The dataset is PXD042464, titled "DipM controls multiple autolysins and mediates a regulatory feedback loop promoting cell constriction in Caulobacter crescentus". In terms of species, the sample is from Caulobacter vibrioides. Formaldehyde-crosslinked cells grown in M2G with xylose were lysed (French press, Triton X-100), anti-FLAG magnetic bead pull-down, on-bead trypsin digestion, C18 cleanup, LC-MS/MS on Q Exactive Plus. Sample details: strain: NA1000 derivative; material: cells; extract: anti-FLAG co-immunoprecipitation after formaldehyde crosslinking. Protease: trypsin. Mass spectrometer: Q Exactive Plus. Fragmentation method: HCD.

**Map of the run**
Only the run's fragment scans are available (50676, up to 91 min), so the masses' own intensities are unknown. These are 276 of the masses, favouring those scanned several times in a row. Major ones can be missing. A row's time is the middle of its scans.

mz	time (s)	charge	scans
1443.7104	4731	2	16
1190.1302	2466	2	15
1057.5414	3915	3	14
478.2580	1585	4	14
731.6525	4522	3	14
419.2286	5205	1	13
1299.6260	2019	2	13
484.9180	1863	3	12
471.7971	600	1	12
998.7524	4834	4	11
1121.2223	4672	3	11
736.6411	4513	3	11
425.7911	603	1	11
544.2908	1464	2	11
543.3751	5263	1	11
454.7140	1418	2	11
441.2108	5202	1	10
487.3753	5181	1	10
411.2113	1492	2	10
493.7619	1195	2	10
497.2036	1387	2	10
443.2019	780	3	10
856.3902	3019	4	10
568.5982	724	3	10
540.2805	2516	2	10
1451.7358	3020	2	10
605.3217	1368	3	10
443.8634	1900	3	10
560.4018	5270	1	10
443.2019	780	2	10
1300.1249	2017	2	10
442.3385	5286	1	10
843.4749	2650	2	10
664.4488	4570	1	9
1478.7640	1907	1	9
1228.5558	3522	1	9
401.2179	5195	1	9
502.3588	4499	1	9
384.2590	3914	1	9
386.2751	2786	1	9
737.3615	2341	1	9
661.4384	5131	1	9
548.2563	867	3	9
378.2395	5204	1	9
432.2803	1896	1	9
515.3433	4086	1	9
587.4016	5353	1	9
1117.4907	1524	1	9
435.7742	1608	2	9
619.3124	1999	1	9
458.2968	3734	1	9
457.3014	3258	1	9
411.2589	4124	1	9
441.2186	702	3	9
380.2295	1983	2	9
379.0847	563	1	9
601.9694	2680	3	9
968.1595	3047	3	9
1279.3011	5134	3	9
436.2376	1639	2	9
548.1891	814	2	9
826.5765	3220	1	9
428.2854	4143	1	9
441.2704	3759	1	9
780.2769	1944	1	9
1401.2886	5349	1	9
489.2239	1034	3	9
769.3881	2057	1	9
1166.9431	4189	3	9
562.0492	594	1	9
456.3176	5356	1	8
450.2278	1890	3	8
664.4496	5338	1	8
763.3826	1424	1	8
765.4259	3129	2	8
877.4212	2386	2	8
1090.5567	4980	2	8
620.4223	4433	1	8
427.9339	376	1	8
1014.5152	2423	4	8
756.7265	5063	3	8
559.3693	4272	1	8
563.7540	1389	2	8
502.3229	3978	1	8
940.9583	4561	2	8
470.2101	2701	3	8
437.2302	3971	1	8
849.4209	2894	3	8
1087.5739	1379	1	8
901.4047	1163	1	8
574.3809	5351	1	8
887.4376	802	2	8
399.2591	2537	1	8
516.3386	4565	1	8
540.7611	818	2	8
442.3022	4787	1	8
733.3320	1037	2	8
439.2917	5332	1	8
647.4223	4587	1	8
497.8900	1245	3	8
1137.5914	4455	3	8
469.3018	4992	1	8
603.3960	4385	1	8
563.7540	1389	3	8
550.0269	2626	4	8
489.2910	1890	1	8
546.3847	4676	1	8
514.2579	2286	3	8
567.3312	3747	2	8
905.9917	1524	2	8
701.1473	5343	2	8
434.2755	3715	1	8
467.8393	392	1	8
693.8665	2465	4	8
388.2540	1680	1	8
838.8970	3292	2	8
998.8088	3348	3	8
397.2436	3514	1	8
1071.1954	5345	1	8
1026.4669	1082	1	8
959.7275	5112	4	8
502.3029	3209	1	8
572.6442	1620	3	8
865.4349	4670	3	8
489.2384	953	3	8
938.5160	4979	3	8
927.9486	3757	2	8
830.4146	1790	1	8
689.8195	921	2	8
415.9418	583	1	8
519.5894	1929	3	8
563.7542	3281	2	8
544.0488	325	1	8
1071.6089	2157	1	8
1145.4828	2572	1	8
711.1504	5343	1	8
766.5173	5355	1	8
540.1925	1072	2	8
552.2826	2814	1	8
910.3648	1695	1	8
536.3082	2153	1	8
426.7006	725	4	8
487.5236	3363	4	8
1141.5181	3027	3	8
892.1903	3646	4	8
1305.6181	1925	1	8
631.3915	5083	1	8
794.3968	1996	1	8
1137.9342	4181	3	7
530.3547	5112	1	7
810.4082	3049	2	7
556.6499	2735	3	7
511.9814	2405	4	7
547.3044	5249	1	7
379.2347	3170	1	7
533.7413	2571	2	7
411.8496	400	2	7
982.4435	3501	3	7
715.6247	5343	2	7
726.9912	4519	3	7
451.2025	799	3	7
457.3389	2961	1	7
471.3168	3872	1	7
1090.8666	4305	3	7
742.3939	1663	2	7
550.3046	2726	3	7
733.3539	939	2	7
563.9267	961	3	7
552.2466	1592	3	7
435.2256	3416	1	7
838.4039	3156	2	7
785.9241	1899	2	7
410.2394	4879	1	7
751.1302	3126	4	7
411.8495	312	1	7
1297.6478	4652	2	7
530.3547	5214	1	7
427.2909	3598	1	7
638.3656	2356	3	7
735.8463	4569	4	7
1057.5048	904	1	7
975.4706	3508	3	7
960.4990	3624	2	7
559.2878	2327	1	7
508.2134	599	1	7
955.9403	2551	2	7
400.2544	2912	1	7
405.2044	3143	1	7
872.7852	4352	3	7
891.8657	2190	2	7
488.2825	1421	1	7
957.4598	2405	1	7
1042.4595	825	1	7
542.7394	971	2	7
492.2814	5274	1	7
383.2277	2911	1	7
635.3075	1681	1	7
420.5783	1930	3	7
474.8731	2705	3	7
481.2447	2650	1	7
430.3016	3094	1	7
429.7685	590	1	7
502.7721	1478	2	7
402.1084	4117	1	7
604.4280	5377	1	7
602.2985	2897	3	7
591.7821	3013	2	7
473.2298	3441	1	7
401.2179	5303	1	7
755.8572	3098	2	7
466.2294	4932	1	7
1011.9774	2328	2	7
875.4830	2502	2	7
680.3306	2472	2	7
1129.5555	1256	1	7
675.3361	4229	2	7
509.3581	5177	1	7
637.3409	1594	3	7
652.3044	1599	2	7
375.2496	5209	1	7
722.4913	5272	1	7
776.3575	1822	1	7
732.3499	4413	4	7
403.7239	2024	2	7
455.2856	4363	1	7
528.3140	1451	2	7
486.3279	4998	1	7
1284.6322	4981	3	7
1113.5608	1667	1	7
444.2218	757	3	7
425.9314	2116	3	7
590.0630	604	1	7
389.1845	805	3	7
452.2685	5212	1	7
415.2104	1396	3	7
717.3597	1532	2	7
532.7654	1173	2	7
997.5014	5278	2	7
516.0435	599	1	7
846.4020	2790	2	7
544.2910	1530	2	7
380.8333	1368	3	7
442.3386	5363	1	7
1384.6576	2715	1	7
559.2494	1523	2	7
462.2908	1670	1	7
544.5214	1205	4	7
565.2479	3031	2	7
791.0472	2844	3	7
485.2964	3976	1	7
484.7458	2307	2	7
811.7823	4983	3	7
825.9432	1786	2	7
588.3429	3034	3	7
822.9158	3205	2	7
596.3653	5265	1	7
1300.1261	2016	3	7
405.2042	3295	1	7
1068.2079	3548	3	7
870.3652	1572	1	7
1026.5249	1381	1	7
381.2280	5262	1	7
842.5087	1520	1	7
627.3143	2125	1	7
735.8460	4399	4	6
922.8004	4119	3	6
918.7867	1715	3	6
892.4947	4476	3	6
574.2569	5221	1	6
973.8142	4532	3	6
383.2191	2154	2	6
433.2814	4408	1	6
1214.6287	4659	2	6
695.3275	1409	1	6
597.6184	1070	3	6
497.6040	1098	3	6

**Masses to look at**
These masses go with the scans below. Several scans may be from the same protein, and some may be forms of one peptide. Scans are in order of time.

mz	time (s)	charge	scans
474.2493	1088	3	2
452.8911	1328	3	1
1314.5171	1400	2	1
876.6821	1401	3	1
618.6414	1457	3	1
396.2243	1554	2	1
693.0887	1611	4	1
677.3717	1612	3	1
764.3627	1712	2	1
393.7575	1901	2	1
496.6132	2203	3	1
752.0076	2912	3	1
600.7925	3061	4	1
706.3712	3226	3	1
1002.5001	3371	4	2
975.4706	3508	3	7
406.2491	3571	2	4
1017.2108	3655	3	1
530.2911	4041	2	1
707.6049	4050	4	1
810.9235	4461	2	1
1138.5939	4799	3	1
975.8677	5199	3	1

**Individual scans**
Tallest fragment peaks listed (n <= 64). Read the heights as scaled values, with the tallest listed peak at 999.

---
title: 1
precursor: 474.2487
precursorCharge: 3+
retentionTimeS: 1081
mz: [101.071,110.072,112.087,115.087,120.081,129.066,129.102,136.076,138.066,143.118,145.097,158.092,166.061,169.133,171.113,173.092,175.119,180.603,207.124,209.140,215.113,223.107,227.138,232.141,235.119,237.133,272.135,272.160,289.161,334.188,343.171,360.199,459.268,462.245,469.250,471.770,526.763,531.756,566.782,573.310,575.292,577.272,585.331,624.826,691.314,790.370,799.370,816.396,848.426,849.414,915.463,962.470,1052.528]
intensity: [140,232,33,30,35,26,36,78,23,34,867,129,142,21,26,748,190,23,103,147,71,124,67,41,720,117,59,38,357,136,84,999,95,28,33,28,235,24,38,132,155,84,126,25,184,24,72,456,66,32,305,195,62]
Rank 1: TAVPHVGADNVAGGR 99%
Protein: Inositol ABC transporter, periplasmic inositol-binding protein IbpA (ibpA, A0A0H3C834)
Annotation:
m/z 175.12: y_1
m/z 232.14: y_2
m/z 289.16: y_3
m/z 360.20: y_4
m/z 180.60: y_4^2
m/z 459.27: y_5
m/z 573.31: y_6
m/z 816.40: y_9
m/z 915.46: y_10
m/z 1052.53: y_11
m/z 526.76: y_11^2
m/z 575.29: y_12^2
m/z 624.83: y_13^2
m/z 173.09: b_2
m/z 272.16: b_3
m/z 848.43: b_9
m/z 962.47: b_10
m/z 158.09: y_1-NH3
m/z 215.11: y_2-NH3
m/z 272.14: y_3-NH3
m/z 343.17: y_4-NH3
m/z 799.37: y_9-NH3
m/z 145.10: a_2
m/z 101.07: internal GA-CO
m/z 129.07: internal GA
m/z 143.12: internal AV-CO
m/z 171.11: internal AV
m/z 207.12: internal PH-CO
m/z 209.14: internal HV-CO
m/z 235.12: internal PH
m/z 237.13: internal HV
m/z 334.19: internal VPH
m/z 462.25: internal PHVGA
m/z 577.27: internal PHVGAD
m/z 110.07: imm H
m/z 112.09: imm R-NH3

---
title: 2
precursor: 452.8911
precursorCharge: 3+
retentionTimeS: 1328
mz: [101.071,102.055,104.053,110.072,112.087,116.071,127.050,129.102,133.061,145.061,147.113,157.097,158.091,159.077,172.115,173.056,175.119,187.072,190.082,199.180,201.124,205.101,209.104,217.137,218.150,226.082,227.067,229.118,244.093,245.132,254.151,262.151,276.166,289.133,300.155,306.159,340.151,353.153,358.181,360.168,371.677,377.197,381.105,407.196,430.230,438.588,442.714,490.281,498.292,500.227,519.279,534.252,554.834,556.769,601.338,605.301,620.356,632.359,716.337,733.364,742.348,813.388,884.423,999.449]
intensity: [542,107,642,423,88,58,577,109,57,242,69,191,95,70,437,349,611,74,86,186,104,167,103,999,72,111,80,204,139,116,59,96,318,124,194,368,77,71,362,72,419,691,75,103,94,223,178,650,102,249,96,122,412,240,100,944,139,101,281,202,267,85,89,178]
Rank 1: MLIDAAHAEETR 99%
Protein: Ribonuclease E (rne, A0A0H3CAR6)
Annotation:
m/z 175.12: y_1
m/z 276.17: y_2
m/z 534.25: y_4
m/z 742.35: y_6
m/z 371.68: y_6^2
m/z 813.39: y_7
m/z 407.20: y_7^2
m/z 884.42: y_8
m/z 442.71: y_8^2
m/z 999.45: y_9
m/z 500.23: y_9^2
m/z 556.77: y_10^2
m/z 245.13: b_2
m/z 158.09: y_1-NH3
m/z 217.14: a_2
m/z 159.08: internal DA-CO
m/z 187.07: internal DA
m/z 201.12: internal ID-CO
m/z 209.10: internal AH
m/z 229.12: internal ID
m/z 300.16: internal IDA
m/z 102.06: imm E
m/z 104.05: imm M
m/z 110.07: imm H
m/z 112.09: imm R-NH3

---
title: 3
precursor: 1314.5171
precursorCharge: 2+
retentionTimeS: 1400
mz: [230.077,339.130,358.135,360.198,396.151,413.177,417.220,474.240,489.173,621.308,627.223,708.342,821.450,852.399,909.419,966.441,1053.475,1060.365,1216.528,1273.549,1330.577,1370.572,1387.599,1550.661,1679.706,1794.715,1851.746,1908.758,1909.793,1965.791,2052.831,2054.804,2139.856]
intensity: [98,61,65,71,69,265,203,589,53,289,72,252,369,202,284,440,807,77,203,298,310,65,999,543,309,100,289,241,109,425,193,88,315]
Rank 1: GGDAGMSSGGGDEYGGGYSGGGSSFGGGQR 99%
Protein: Single-stranded DNA-binding protein (ssb, Q9A894)
Annotation:
m/z 360.20: y_3
m/z 417.22: y_4
m/z 474.24: y_5
m/z 621.31: y_6
m/z 708.34: y_7
m/z 852.40: y_9
m/z 909.42: y_10
m/z 966.44: y_11
m/z 1053.48: y_12
m/z 1216.53: y_13
m/z 1273.55: y_14
m/z 1330.58: y_15
m/z 1387.60: y_16
m/z 1550.66: y_17
m/z 1679.71: y_18
m/z 1794.72: y_19
m/z 1851.75: y_20
m/z 1908.76: y_21
m/z 1965.79: y_22
m/z 2052.83: y_23
m/z 2139.86: y_24
m/z 230.08: b_3
m/z 358.14: b_5
m/z 489.17: b_6
m/z 1370.57: y_16-NH3
m/z 1060.37: b_13-H2O

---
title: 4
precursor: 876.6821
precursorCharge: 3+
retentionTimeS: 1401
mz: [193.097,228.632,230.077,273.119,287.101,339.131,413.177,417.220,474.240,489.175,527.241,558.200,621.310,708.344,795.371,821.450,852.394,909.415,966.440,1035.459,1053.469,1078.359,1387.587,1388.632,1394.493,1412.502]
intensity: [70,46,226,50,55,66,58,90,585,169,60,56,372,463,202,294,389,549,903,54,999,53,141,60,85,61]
Same neutral mass as scan 3, in a different charge state and at about the same time. The peaks in common include that scan's y_5, y_6, y_7, y_9, y_10, y_11, y_12 and y_16.
Rank 1: GGDAGMSSGGGDEYGGGYSGGGSSFGGGQR 90%
Protein: Single-stranded DNA-binding protein (ssb, Q9A894)
Annotation:
m/z 417.22: y_4
m/z 474.24: y_5
m/z 621.31: y_6
m/z 708.34: y_7
m/z 795.37: y_8
m/z 852.39: y_9
m/z 909.42: y_10
m/z 966.44: y_11
m/z 1053.47: y_12
m/z 527.24: y_12^2
m/z 1387.59: y_16
m/z 230.08: b_3
m/z 489.18: b_6
m/z 1078.36: b_13
m/z 1412.50: b_17
m/z 1035.46: y_12-H2O
m/z 558.20: b_7-H2O
m/z 1394.49: b_17-H2O

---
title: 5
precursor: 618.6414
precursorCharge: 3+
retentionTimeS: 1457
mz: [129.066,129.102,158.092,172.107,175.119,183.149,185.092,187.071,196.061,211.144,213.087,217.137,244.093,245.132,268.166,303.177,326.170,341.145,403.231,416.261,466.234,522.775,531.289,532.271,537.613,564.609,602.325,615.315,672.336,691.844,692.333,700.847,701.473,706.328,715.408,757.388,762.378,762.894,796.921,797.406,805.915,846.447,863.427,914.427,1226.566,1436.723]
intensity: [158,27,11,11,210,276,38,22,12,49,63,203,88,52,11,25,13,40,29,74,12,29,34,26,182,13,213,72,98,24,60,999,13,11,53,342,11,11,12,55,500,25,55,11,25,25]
Rank 1: GADPIGNGQLNREELDR 99%
Protein: Conserved hypothetical cytosolic protein (CCNA_03401, A0A0H3CET9)
Annotation:
m/z 175.12: y_1
m/z 403.23: y_3
m/z 532.27: y_4
m/z 466.23: y_7^2
m/z 522.78: y_8^2
m/z 615.32: y_10^2
m/z 672.34: y_11^2
m/z 700.85: y_12^2
m/z 757.39: y_13^2
m/z 805.92: y_14^2
m/z 537.61: y_14^3
m/z 863.43: y_15^2
m/z 129.07: b_2
m/z 244.09: b_3
m/z 341.15: b_4
m/z 158.09: y_1-NH3
m/z 914.43: y_7-NH3
m/z 691.84: y_12-H2O^2
m/z 692.33: y_12-NH3^2
m/z 797.41: y_14-NH3^2
m/z 183.15: internal PI-CO
m/z 185.09: internal DP-CO
m/z 187.07: internal AD
m/z 211.14: internal PI
m/z 213.09: internal DP
m/z 268.17: internal PIG
m/z 326.17: internal DPI

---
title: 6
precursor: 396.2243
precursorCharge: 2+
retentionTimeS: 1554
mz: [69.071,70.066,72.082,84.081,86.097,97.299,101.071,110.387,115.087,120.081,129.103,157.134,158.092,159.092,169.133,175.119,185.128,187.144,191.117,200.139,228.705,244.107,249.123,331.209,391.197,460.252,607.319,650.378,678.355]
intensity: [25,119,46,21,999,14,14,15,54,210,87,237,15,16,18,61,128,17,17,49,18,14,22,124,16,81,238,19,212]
Rank 1: IAFEGVR 99%
Protein: Type I secretion outer membrane protein rsaFb (rsaFb, A0A0H3C7S5)
Annotation:
m/z 175.12: y_1
m/z 331.21: y_3
m/z 460.25: y_4
m/z 607.32: y_5
m/z 678.36: y_6
m/z 185.13: b_2
m/z 158.09: y_1-NH3
m/z 157.13: a_2
m/z 72.08: imm V
m/z 86.10: imm L/I
m/z 120.08: imm F

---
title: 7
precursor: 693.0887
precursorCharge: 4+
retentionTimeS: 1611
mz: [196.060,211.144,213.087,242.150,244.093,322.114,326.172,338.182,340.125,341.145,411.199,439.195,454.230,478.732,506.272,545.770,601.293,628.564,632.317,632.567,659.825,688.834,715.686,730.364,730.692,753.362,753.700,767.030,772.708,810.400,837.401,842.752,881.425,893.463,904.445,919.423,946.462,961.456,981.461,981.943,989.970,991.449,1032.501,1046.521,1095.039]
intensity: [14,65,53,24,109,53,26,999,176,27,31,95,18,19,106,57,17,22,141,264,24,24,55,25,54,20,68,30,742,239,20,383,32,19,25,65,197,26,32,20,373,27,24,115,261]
Compared with scan 5, this peptide measures about 915.42 Da heavier. The peaks in common include that scan's b_3 and b_4. Shifted by that mass, divided by the ion's charge: that scan's y_14^3 to 842.75 (y_22^3 here).
Rank 1: GADPIGNGQLNREELDRAQANPDYR 90%
Protein: Conserved hypothetical cytosolic protein (CCNA_03401, A0A0H3CET9)
Annotation:
m/z 338.18: y_2
m/z 545.77: y_9^2
m/z 659.83: y_11^2
m/z 715.69: y_18^3
m/z 753.70: y_19^3
m/z 772.71: y_20^3
m/z 810.40: y_21^3
m/z 842.75: y_22^3
m/z 632.32: y_22^4
m/z 244.09: b_3
m/z 341.15: b_4
m/z 454.23: b_5
m/z 688.83: parent-NH3^4
m/z 211.14: internal PI
m/z 213.09: internal DP
m/z 242.15: internal QL
m/z 326.17: internal DPI
m/z 411.20: internal QANP
m/z 632.57: y_22^4+i

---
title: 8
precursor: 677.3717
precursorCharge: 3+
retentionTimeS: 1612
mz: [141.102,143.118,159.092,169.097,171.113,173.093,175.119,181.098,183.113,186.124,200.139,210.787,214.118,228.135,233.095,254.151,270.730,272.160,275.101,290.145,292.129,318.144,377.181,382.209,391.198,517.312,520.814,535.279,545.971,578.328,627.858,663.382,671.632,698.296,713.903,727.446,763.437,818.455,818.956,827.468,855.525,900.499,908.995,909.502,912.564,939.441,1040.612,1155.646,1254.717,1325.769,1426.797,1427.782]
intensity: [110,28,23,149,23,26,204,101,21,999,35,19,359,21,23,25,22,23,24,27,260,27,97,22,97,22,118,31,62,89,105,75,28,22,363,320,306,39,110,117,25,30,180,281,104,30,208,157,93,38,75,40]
Rank 1: NVYQVTAVDGAGKPLKVDR 99%
Protein: M61 glycyl aminopeptidase (CCNA_02622, A0A0H3CCL1)
Annotation:
m/z 175.12: y_1
m/z 290.15: y_2
m/z 517.31: y_4
m/z 727.45: y_6
m/z 912.56: y_8
m/z 1040.61: y_10
m/z 520.81: y_10^2
m/z 1155.65: y_11
m/z 578.33: y_11^2
m/z 1254.72: y_12
m/z 627.86: y_12^2
m/z 663.38: y_13^2
m/z 1426.80: y_14
m/z 713.90: y_14^2
m/z 763.44: y_15^2
m/z 827.47: y_16^2
m/z 909.00: y_17^2
m/z 214.12: b_2
m/z 377.18: b_3
m/z 818.46: y_16-H2O^2
m/z 818.96: y_16-NH3^2
m/z 186.12: a_2
m/z 143.12: internal AV-CO
m/z 171.11: internal AV
m/z 173.09: internal TA
m/z 200.14: internal QV-CO
m/z 228.14: internal QV
m/z 254.15: internal VTA-H2O
m/z 272.16: internal VTA
m/z 292.13: internal YQ
m/z 391.20: internal VYQ
m/z 909.50: y_17^2+i

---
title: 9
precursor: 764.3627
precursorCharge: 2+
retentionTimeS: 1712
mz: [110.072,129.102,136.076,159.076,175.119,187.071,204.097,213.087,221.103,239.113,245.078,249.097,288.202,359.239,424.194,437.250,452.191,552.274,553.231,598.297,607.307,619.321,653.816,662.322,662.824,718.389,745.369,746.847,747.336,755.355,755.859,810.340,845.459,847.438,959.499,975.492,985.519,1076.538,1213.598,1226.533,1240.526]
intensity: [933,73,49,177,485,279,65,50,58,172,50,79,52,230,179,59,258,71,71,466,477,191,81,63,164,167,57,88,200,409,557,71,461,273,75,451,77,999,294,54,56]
Rank 1: DAQHTQEVMEALR 99%
Protein: L-threonine dehydratase catabolic TdcB (CCNA_03750, A0A0H3CE74)
Annotation:
m/z 175.12: y_1
m/z 288.20: y_2
m/z 359.24: y_3
m/z 619.32: y_5
m/z 718.39: y_6
m/z 847.44: y_7
m/z 975.49: y_8
m/z 1076.54: y_9
m/z 1213.60: y_10
m/z 607.31: y_10^2
m/z 187.07: b_2
m/z 452.19: b_4
m/z 553.23: b_5
m/z 810.34: b_7
m/z 1240.53: b_11
m/z 598.30: y_10-H2O^2
m/z 662.32: y_11-H2O^2
m/z 662.82: y_11-NH3^2
m/z 159.08: a_2
m/z 424.19: a_4
m/z 755.36: parent-H2O^2
m/z 755.86: parent-NH3^2
m/z 221.10: internal HT-H2O
m/z 239.11: internal HT
m/z 110.07: imm H

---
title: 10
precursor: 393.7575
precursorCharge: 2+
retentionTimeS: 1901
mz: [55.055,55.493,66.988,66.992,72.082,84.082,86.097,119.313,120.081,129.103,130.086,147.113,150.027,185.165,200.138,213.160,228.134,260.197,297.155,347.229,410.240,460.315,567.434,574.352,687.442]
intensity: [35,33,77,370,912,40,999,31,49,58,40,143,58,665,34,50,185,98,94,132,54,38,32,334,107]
Rank 1: VLKDALK 65%
Protein: Ribonuclease E (rne, A0A0H3CAR6), if the peptide is right
Annotation:
m/z 147.11: y_1
m/z 260.20: y_2
m/z 574.35: y_5
m/z 687.44: y_6
m/z 213.16: b_2
m/z 129.10: y_1-H2O
m/z 130.09: y_1-NH3
m/z 185.17: a_2
m/z 72.08: imm V
m/z 84.08: imm K-NH3
m/z 86.10: imm L/I

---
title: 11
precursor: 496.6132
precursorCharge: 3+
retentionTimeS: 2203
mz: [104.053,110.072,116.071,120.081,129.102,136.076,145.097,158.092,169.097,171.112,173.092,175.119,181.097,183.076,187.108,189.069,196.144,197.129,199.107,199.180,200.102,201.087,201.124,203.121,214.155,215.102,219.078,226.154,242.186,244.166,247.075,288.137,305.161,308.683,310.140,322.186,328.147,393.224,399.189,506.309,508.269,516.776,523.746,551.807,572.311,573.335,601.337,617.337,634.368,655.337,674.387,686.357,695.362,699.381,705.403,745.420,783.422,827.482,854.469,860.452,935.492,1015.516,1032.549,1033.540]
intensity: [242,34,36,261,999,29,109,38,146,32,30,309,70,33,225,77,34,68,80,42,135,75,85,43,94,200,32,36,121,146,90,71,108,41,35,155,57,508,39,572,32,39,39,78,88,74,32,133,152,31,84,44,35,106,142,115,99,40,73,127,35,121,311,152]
Rank 1: VDLKPTEAQLAFR 99%
Protein: M61 glycyl aminopeptidase (CCNA_02622, A0A0H3CCL1)
Annotation:
m/z 175.12: y_1
m/z 322.19: y_2
m/z 393.22: y_3
m/z 506.31: y_4
m/z 634.37: y_5
m/z 705.40: y_6
m/z 935.49: y_8
m/z 1032.55: y_9
m/z 516.78: y_9^2
m/z 215.10: b_2
m/z 783.42: b_7
m/z 854.47: b_8
m/z 158.09: y_1-NH3
m/z 305.16: y_2-NH3
m/z 617.34: y_5-NH3
m/z 1015.52: y_9-NH3
m/z 572.31: y_10-NH3^2
m/z 187.11: a_2
m/z 171.11: internal PT-CO
m/z 173.09: internal EA-CO
m/z 181.10: internal PT-H2O
m/z 183.08: internal EA-H2O
m/z 199.11: internal PT
m/z 200.10: internal AQ
m/z 201.09: internal EA
m/z 226.15: internal KP
m/z 242.19: internal LK
m/z 310.14: internal PTE-H2O
m/z 328.15: internal PTE
m/z 399.19: internal PTEA
m/z 120.08: imm F

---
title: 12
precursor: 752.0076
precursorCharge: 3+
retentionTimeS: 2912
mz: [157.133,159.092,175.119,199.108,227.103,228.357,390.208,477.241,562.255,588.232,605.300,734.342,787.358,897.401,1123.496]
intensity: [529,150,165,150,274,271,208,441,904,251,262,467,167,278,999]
Rank 1: ALSDDVWIC[+57.0215]APEYEQSGASR 90%
Protein: 5'-nucleotidase SurE (surE, B8GX52)
Annotation:
m/z 175.12: y_1
m/z 390.21: y_4
m/z 477.24: y_5
m/z 605.30: y_6
m/z 734.34: y_7
m/z 897.40: y_8
m/z 1123.50: y_10
m/z 562.26: y_10^2
m/z 787.36: b_7
m/z 157.13: a_2
m/z 199.11: internal PE-CO
m/z 227.10: internal PE
m/z 159.09: imm W

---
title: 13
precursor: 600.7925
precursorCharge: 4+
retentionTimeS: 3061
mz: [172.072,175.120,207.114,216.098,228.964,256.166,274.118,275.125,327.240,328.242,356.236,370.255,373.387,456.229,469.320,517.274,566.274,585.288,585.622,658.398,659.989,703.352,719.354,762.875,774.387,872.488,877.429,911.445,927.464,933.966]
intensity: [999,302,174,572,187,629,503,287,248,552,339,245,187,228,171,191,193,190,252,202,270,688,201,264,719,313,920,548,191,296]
Rank 1: GNFSQLGTASHELFHAWNVER 99%
Protein: M61 glycyl aminopeptidase (CCNA_02622, A0A0H3CCL1)
Annotation:
m/z 175.12: y_1
m/z 517.27: y_4
m/z 703.35: y_5
m/z 774.39: y_6
m/z 911.45: y_7
m/z 456.23: y_7^2
m/z 719.35: y_11^2
m/z 762.88: y_12^2
m/z 566.27: y_14^3
m/z 877.43: y_15^2
m/z 585.29: y_15^3
m/z 933.97: y_16^2
m/z 172.07: b_2
m/z 216.10: internal SQ
m/z 585.62: y_15^3+i

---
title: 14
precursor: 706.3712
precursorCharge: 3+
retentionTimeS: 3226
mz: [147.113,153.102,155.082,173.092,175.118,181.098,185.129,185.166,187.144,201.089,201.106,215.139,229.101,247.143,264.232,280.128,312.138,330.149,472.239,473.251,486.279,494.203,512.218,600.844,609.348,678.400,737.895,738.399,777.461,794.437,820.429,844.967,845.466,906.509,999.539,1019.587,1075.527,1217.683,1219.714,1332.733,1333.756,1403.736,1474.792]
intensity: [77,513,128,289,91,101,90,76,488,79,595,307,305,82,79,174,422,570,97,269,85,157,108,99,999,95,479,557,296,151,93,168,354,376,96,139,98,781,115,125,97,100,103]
Rank 1: EAPMTIAADPTLEVVRFEK 99%
Protein: M61 glycyl aminopeptidase (CCNA_02622, A0A0H3CCL1)
Annotation:
m/z 147.11: y_1
m/z 678.40: y_5
m/z 777.46: y_6
m/z 906.51: y_7
m/z 1019.59: y_8
m/z 1217.68: y_10
m/z 609.35: y_10^2
m/z 1332.73: y_11
m/z 1403.74: y_12
m/z 1474.79: y_13
m/z 737.90: y_13^2
m/z 794.44: y_14^2
m/z 844.97: y_15^2
m/z 201.09: b_2
m/z 600.84: y_10-NH3^2
m/z 280.13: b_3-H2O
m/z 512.22: b_5-H2O
m/z 173.09: a_2
m/z 185.13: internal IA
m/z 187.14: internal TI-CO
m/z 201.11: internal PM-CO
m/z 215.14: internal TI
m/z 229.10: internal PM
m/z 312.14: internal PMT-H2O
m/z 330.15: internal PMT
m/z 738.40: y_13^2+i

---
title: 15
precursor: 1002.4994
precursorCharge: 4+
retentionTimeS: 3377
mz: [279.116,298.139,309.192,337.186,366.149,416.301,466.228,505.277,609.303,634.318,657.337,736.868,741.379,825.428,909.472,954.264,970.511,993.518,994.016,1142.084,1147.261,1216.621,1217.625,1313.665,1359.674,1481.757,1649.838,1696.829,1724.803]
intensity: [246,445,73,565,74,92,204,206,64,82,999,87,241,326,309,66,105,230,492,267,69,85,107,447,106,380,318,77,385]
Rank 1: MFSPFAYVRPEDAAAAPAEPAPAPAPAPPSDDSLADLKR 90%
Protein: Methyl-accepting chemotaxis protein (CCNA_00543, A0A0H3C4X3)
Annotation:
m/z 416.30: y_3
m/z 1216.62: y_11
m/z 1313.67: y_12
m/z 657.34: y_12^2
m/z 1481.76: y_14
m/z 741.38: y_14^2
m/z 1649.84: y_16
m/z 825.43: y_16^2
m/z 909.47: y_18^2
m/z 993.52: y_20^2
m/z 1142.08: y_23^2
m/z 279.12: b_2
m/z 366.15: b_3
m/z 1724.80: b_16
m/z 298.14: internal PAE
m/z 337.19: internal PAPA
m/z 466.23: internal PAEPA
m/z 505.28: internal PAPAPA
m/z 994.02: y_20^2+i
m/z 1217.63: y_11+i

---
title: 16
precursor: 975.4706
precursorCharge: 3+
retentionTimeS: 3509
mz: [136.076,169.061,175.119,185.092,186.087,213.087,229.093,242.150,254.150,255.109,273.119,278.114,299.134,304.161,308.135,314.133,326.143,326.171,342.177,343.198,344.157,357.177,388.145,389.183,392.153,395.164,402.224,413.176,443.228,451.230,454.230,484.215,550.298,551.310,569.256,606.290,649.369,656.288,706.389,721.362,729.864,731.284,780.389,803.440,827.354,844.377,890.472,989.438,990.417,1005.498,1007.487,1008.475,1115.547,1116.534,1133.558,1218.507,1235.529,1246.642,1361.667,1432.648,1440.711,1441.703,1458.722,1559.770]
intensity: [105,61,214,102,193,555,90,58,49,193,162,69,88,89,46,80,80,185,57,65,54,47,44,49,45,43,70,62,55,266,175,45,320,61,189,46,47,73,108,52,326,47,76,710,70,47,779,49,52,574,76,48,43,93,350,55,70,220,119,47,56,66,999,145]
Rank 1: unassigned

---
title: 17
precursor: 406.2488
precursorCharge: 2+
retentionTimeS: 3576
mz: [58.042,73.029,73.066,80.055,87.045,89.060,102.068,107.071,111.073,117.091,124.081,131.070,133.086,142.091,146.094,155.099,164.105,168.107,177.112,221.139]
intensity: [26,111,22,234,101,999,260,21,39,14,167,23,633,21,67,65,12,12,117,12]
Rank 1: unknown

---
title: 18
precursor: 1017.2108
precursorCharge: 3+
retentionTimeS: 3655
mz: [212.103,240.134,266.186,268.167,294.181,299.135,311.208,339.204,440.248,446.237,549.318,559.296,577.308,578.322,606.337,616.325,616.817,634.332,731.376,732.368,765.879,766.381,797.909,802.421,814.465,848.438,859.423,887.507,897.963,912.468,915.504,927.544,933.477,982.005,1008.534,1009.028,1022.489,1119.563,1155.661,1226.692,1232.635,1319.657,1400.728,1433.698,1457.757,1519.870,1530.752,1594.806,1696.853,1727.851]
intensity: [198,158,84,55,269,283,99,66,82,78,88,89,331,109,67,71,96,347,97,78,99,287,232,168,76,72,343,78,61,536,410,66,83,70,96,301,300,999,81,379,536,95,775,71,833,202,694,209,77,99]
Rank 1: VKVSGTELLLDAPPVPNSPLYGAGVEVGDR 90%
Protein: M61 glycyl aminopeptidase (CCNA_02622, A0A0H3CCL1)
Annotation:
m/z 446.24: y_4
m/z 731.38: y_7
m/z 859.42: y_9
m/z 1022.49: y_10
m/z 1232.64: y_12
m/z 616.82: y_12^2
m/z 1319.66: y_13
m/z 1433.70: y_14
m/z 1530.75: y_15
m/z 765.88: y_15^2
m/z 912.47: y_18^2
m/z 814.47: b_8
m/z 927.54: b_9
m/z 1155.66: b_11
m/z 1226.69: b_12
m/z 1519.87: b_15
m/z 294.18: internal PPV
m/z 299.14: internal PNS

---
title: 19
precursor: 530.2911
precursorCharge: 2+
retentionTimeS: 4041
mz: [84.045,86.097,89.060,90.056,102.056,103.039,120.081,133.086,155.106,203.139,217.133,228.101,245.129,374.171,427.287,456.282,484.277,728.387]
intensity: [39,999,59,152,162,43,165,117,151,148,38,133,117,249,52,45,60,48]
Rank 1: LAGLEPFELA 90%
Protein: Methionine synthase (CCNA_02222, A0A0H3CBH9)
Annotation:
m/z 90.06: y_1
m/z 203.14: y_2
m/z 484.28: b_5
m/z 728.39: b_7
m/z 456.28: a_5
m/z 217.13: internal PF-CO
m/z 245.13: internal PF
m/z 374.17: internal EPF
m/z 84.05: imm E-H2O
m/z 86.10: imm L/I
m/z 102.06: imm E
m/z 120.08: imm F

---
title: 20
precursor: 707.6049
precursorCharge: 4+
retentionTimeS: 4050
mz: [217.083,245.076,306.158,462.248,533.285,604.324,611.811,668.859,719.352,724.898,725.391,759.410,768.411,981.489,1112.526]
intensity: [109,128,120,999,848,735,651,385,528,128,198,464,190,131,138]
Rank 1: KHEYATLEHLLLSLTDDEDAAGVMR 90%
Protein: ATP-dependent clp protease ATP-binding subunit ClpA (clpA, A0A0H3C9D6)
Annotation:
m/z 306.16: y_2
m/z 462.25: y_4
m/z 533.29: y_5
m/z 604.32: y_6
m/z 719.35: y_7
m/z 611.81: b_10^2
m/z 724.90: b_12^2
m/z 768.41: b_13^2
m/z 1112.53: b_19^2
m/z 759.41: b_13-H2O^2
m/z 981.49: b_17-H2O^2
m/z 217.08: internal TD
m/z 245.08: internal DE

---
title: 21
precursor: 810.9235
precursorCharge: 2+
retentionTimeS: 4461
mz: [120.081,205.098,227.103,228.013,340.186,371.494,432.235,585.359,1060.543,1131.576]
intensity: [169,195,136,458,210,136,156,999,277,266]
Rank 1: GFITAAADDLITWAR 90%
Protein: NADH-quinone oxidoreductase subunit B (nuoB, B8GWV5)
Annotation:
m/z 432.24: y_3
m/z 1060.54: y_9
m/z 1131.58: y_10
m/z 205.10: b_2
m/z 120.08: imm F

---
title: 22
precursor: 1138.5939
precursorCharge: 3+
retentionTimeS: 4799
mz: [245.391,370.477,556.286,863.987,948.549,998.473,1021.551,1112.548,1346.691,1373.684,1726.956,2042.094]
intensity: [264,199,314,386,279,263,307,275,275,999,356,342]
Rank 1: GC[+57.0215]DRVVPVDIYVPGC[+57.0215]PPTAEALVYGVLQLQK 60%
Protein: NADH-quinone oxidoreductase subunit B (nuoB, B8GWV5), if the peptide is right
Annotation:
m/z 948.55: y_8
m/z 1726.96: y_16
m/z 863.99: y_16^2
m/z 998.47: b_9
m/z 556.29: b_10^2
m/z 1373.68: b_12

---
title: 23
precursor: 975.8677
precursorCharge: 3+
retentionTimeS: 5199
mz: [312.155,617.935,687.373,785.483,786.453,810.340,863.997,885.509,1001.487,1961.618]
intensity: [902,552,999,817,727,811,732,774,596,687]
Rank 1: VVPVDIYVPGC[+57.0215]PPTAEALVYGVLQLQK 60%
Protein: NADH-quinone oxidoreductase subunit B (nuoB, B8GWV5), if the peptide is right
Annotation:
m/z 785.48: y_7
m/z 864.00: y_16^2
m/z 786.45: b_7
m/z 885.51: b_8
m/z 312.16: internal PVD
m/z 687.37: internal PVDIYV

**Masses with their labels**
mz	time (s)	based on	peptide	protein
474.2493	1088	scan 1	TAVPHVGADNVAGGR	ibpA
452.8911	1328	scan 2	MLIDAAHAEETR	rne
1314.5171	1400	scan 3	GGDAGMSSGGGDEYGGGYSGGGSSFGGGQR	ssb
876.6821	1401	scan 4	GGDAGMSSGGGDEYGGGYSGGGSSFGGGQR	ssb
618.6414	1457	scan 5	GADPIGNGQLNREELDR	Conserved hypothetical cytosolic protein (A0A0H3CET9)
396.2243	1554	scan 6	IAFEGVR	rsaFb
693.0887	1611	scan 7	GADPIGNGQLNREELDRAQANPDYR	Conserved hypothetical cytosolic protein (A0A0H3CET9)
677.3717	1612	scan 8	NVYQVTAVDGAGKPLKVDR	M61 glycyl aminopeptidase (A0A0H3CCL1)
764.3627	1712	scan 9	DAQHTQEVMEALR	L-threonine dehydratase catabolic TdcB (A0A0H3CE74)
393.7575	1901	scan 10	VLKDALK (uncertain)	rne, if the peptide is right
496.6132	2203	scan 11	VDLKPTEAQLAFR	M61 glycyl aminopeptidase (A0A0H3CCL1)
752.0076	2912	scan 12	ALSDDVWIC[+57.0215]APEYEQSGASR	surE
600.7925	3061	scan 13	GNFSQLGTASHELFHAWNVER	M61 glycyl aminopeptidase (A0A0H3CCL1)
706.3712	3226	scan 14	EAPMTIAADPTLEVVRFEK	M61 glycyl aminopeptidase (A0A0H3CCL1)
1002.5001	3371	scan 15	MFSPFAYVRPEDAAAAPAEPAPAPAPAPPSDDSLADLKR	Methyl-accepting chemotaxis protein (A0A0H3C4X3)
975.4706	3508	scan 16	unknown	-
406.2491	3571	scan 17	unknown	-
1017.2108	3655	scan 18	VKVSGTELLLDAPPVPNSPLYGAGVEVGDR	M61 glycyl aminopeptidase (A0A0H3CCL1)
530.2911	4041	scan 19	LAGLEPFELA	Methionine synthase (A0A0H3CBH9)
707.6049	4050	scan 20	KHEYATLEHLLLSLTDDEDAAGVMR	clpA
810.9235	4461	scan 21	GFITAAADDLITWAR	nuoB
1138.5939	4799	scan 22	GC[+57.0215]DRVVPVDIYVPGC[+57.0215]PPTAEALVYGVLQLQK (uncertain)	nuoB, if the peptide is right
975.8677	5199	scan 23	VVPVDIYVPGC[+57.0215]PPTAEALVYGVLQLQK (uncertain)	nuoB, if the peptide is right

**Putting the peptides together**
- Scans 5 and 7: 2 peptides of Conserved hypothetical cytosolic protein (CCNA_03401, A0A0H3CET9). These scans cover residues 50-74 of its 237 residues.
- Scans 8, 11, 13, 14 and 18: 5 peptides of M61 glycyl aminopeptidase (CCNA_02622, A0A0H3CCL1). These scans cover residues 78-96, 288-308, 506-535 and 575-606 of its 618 residues.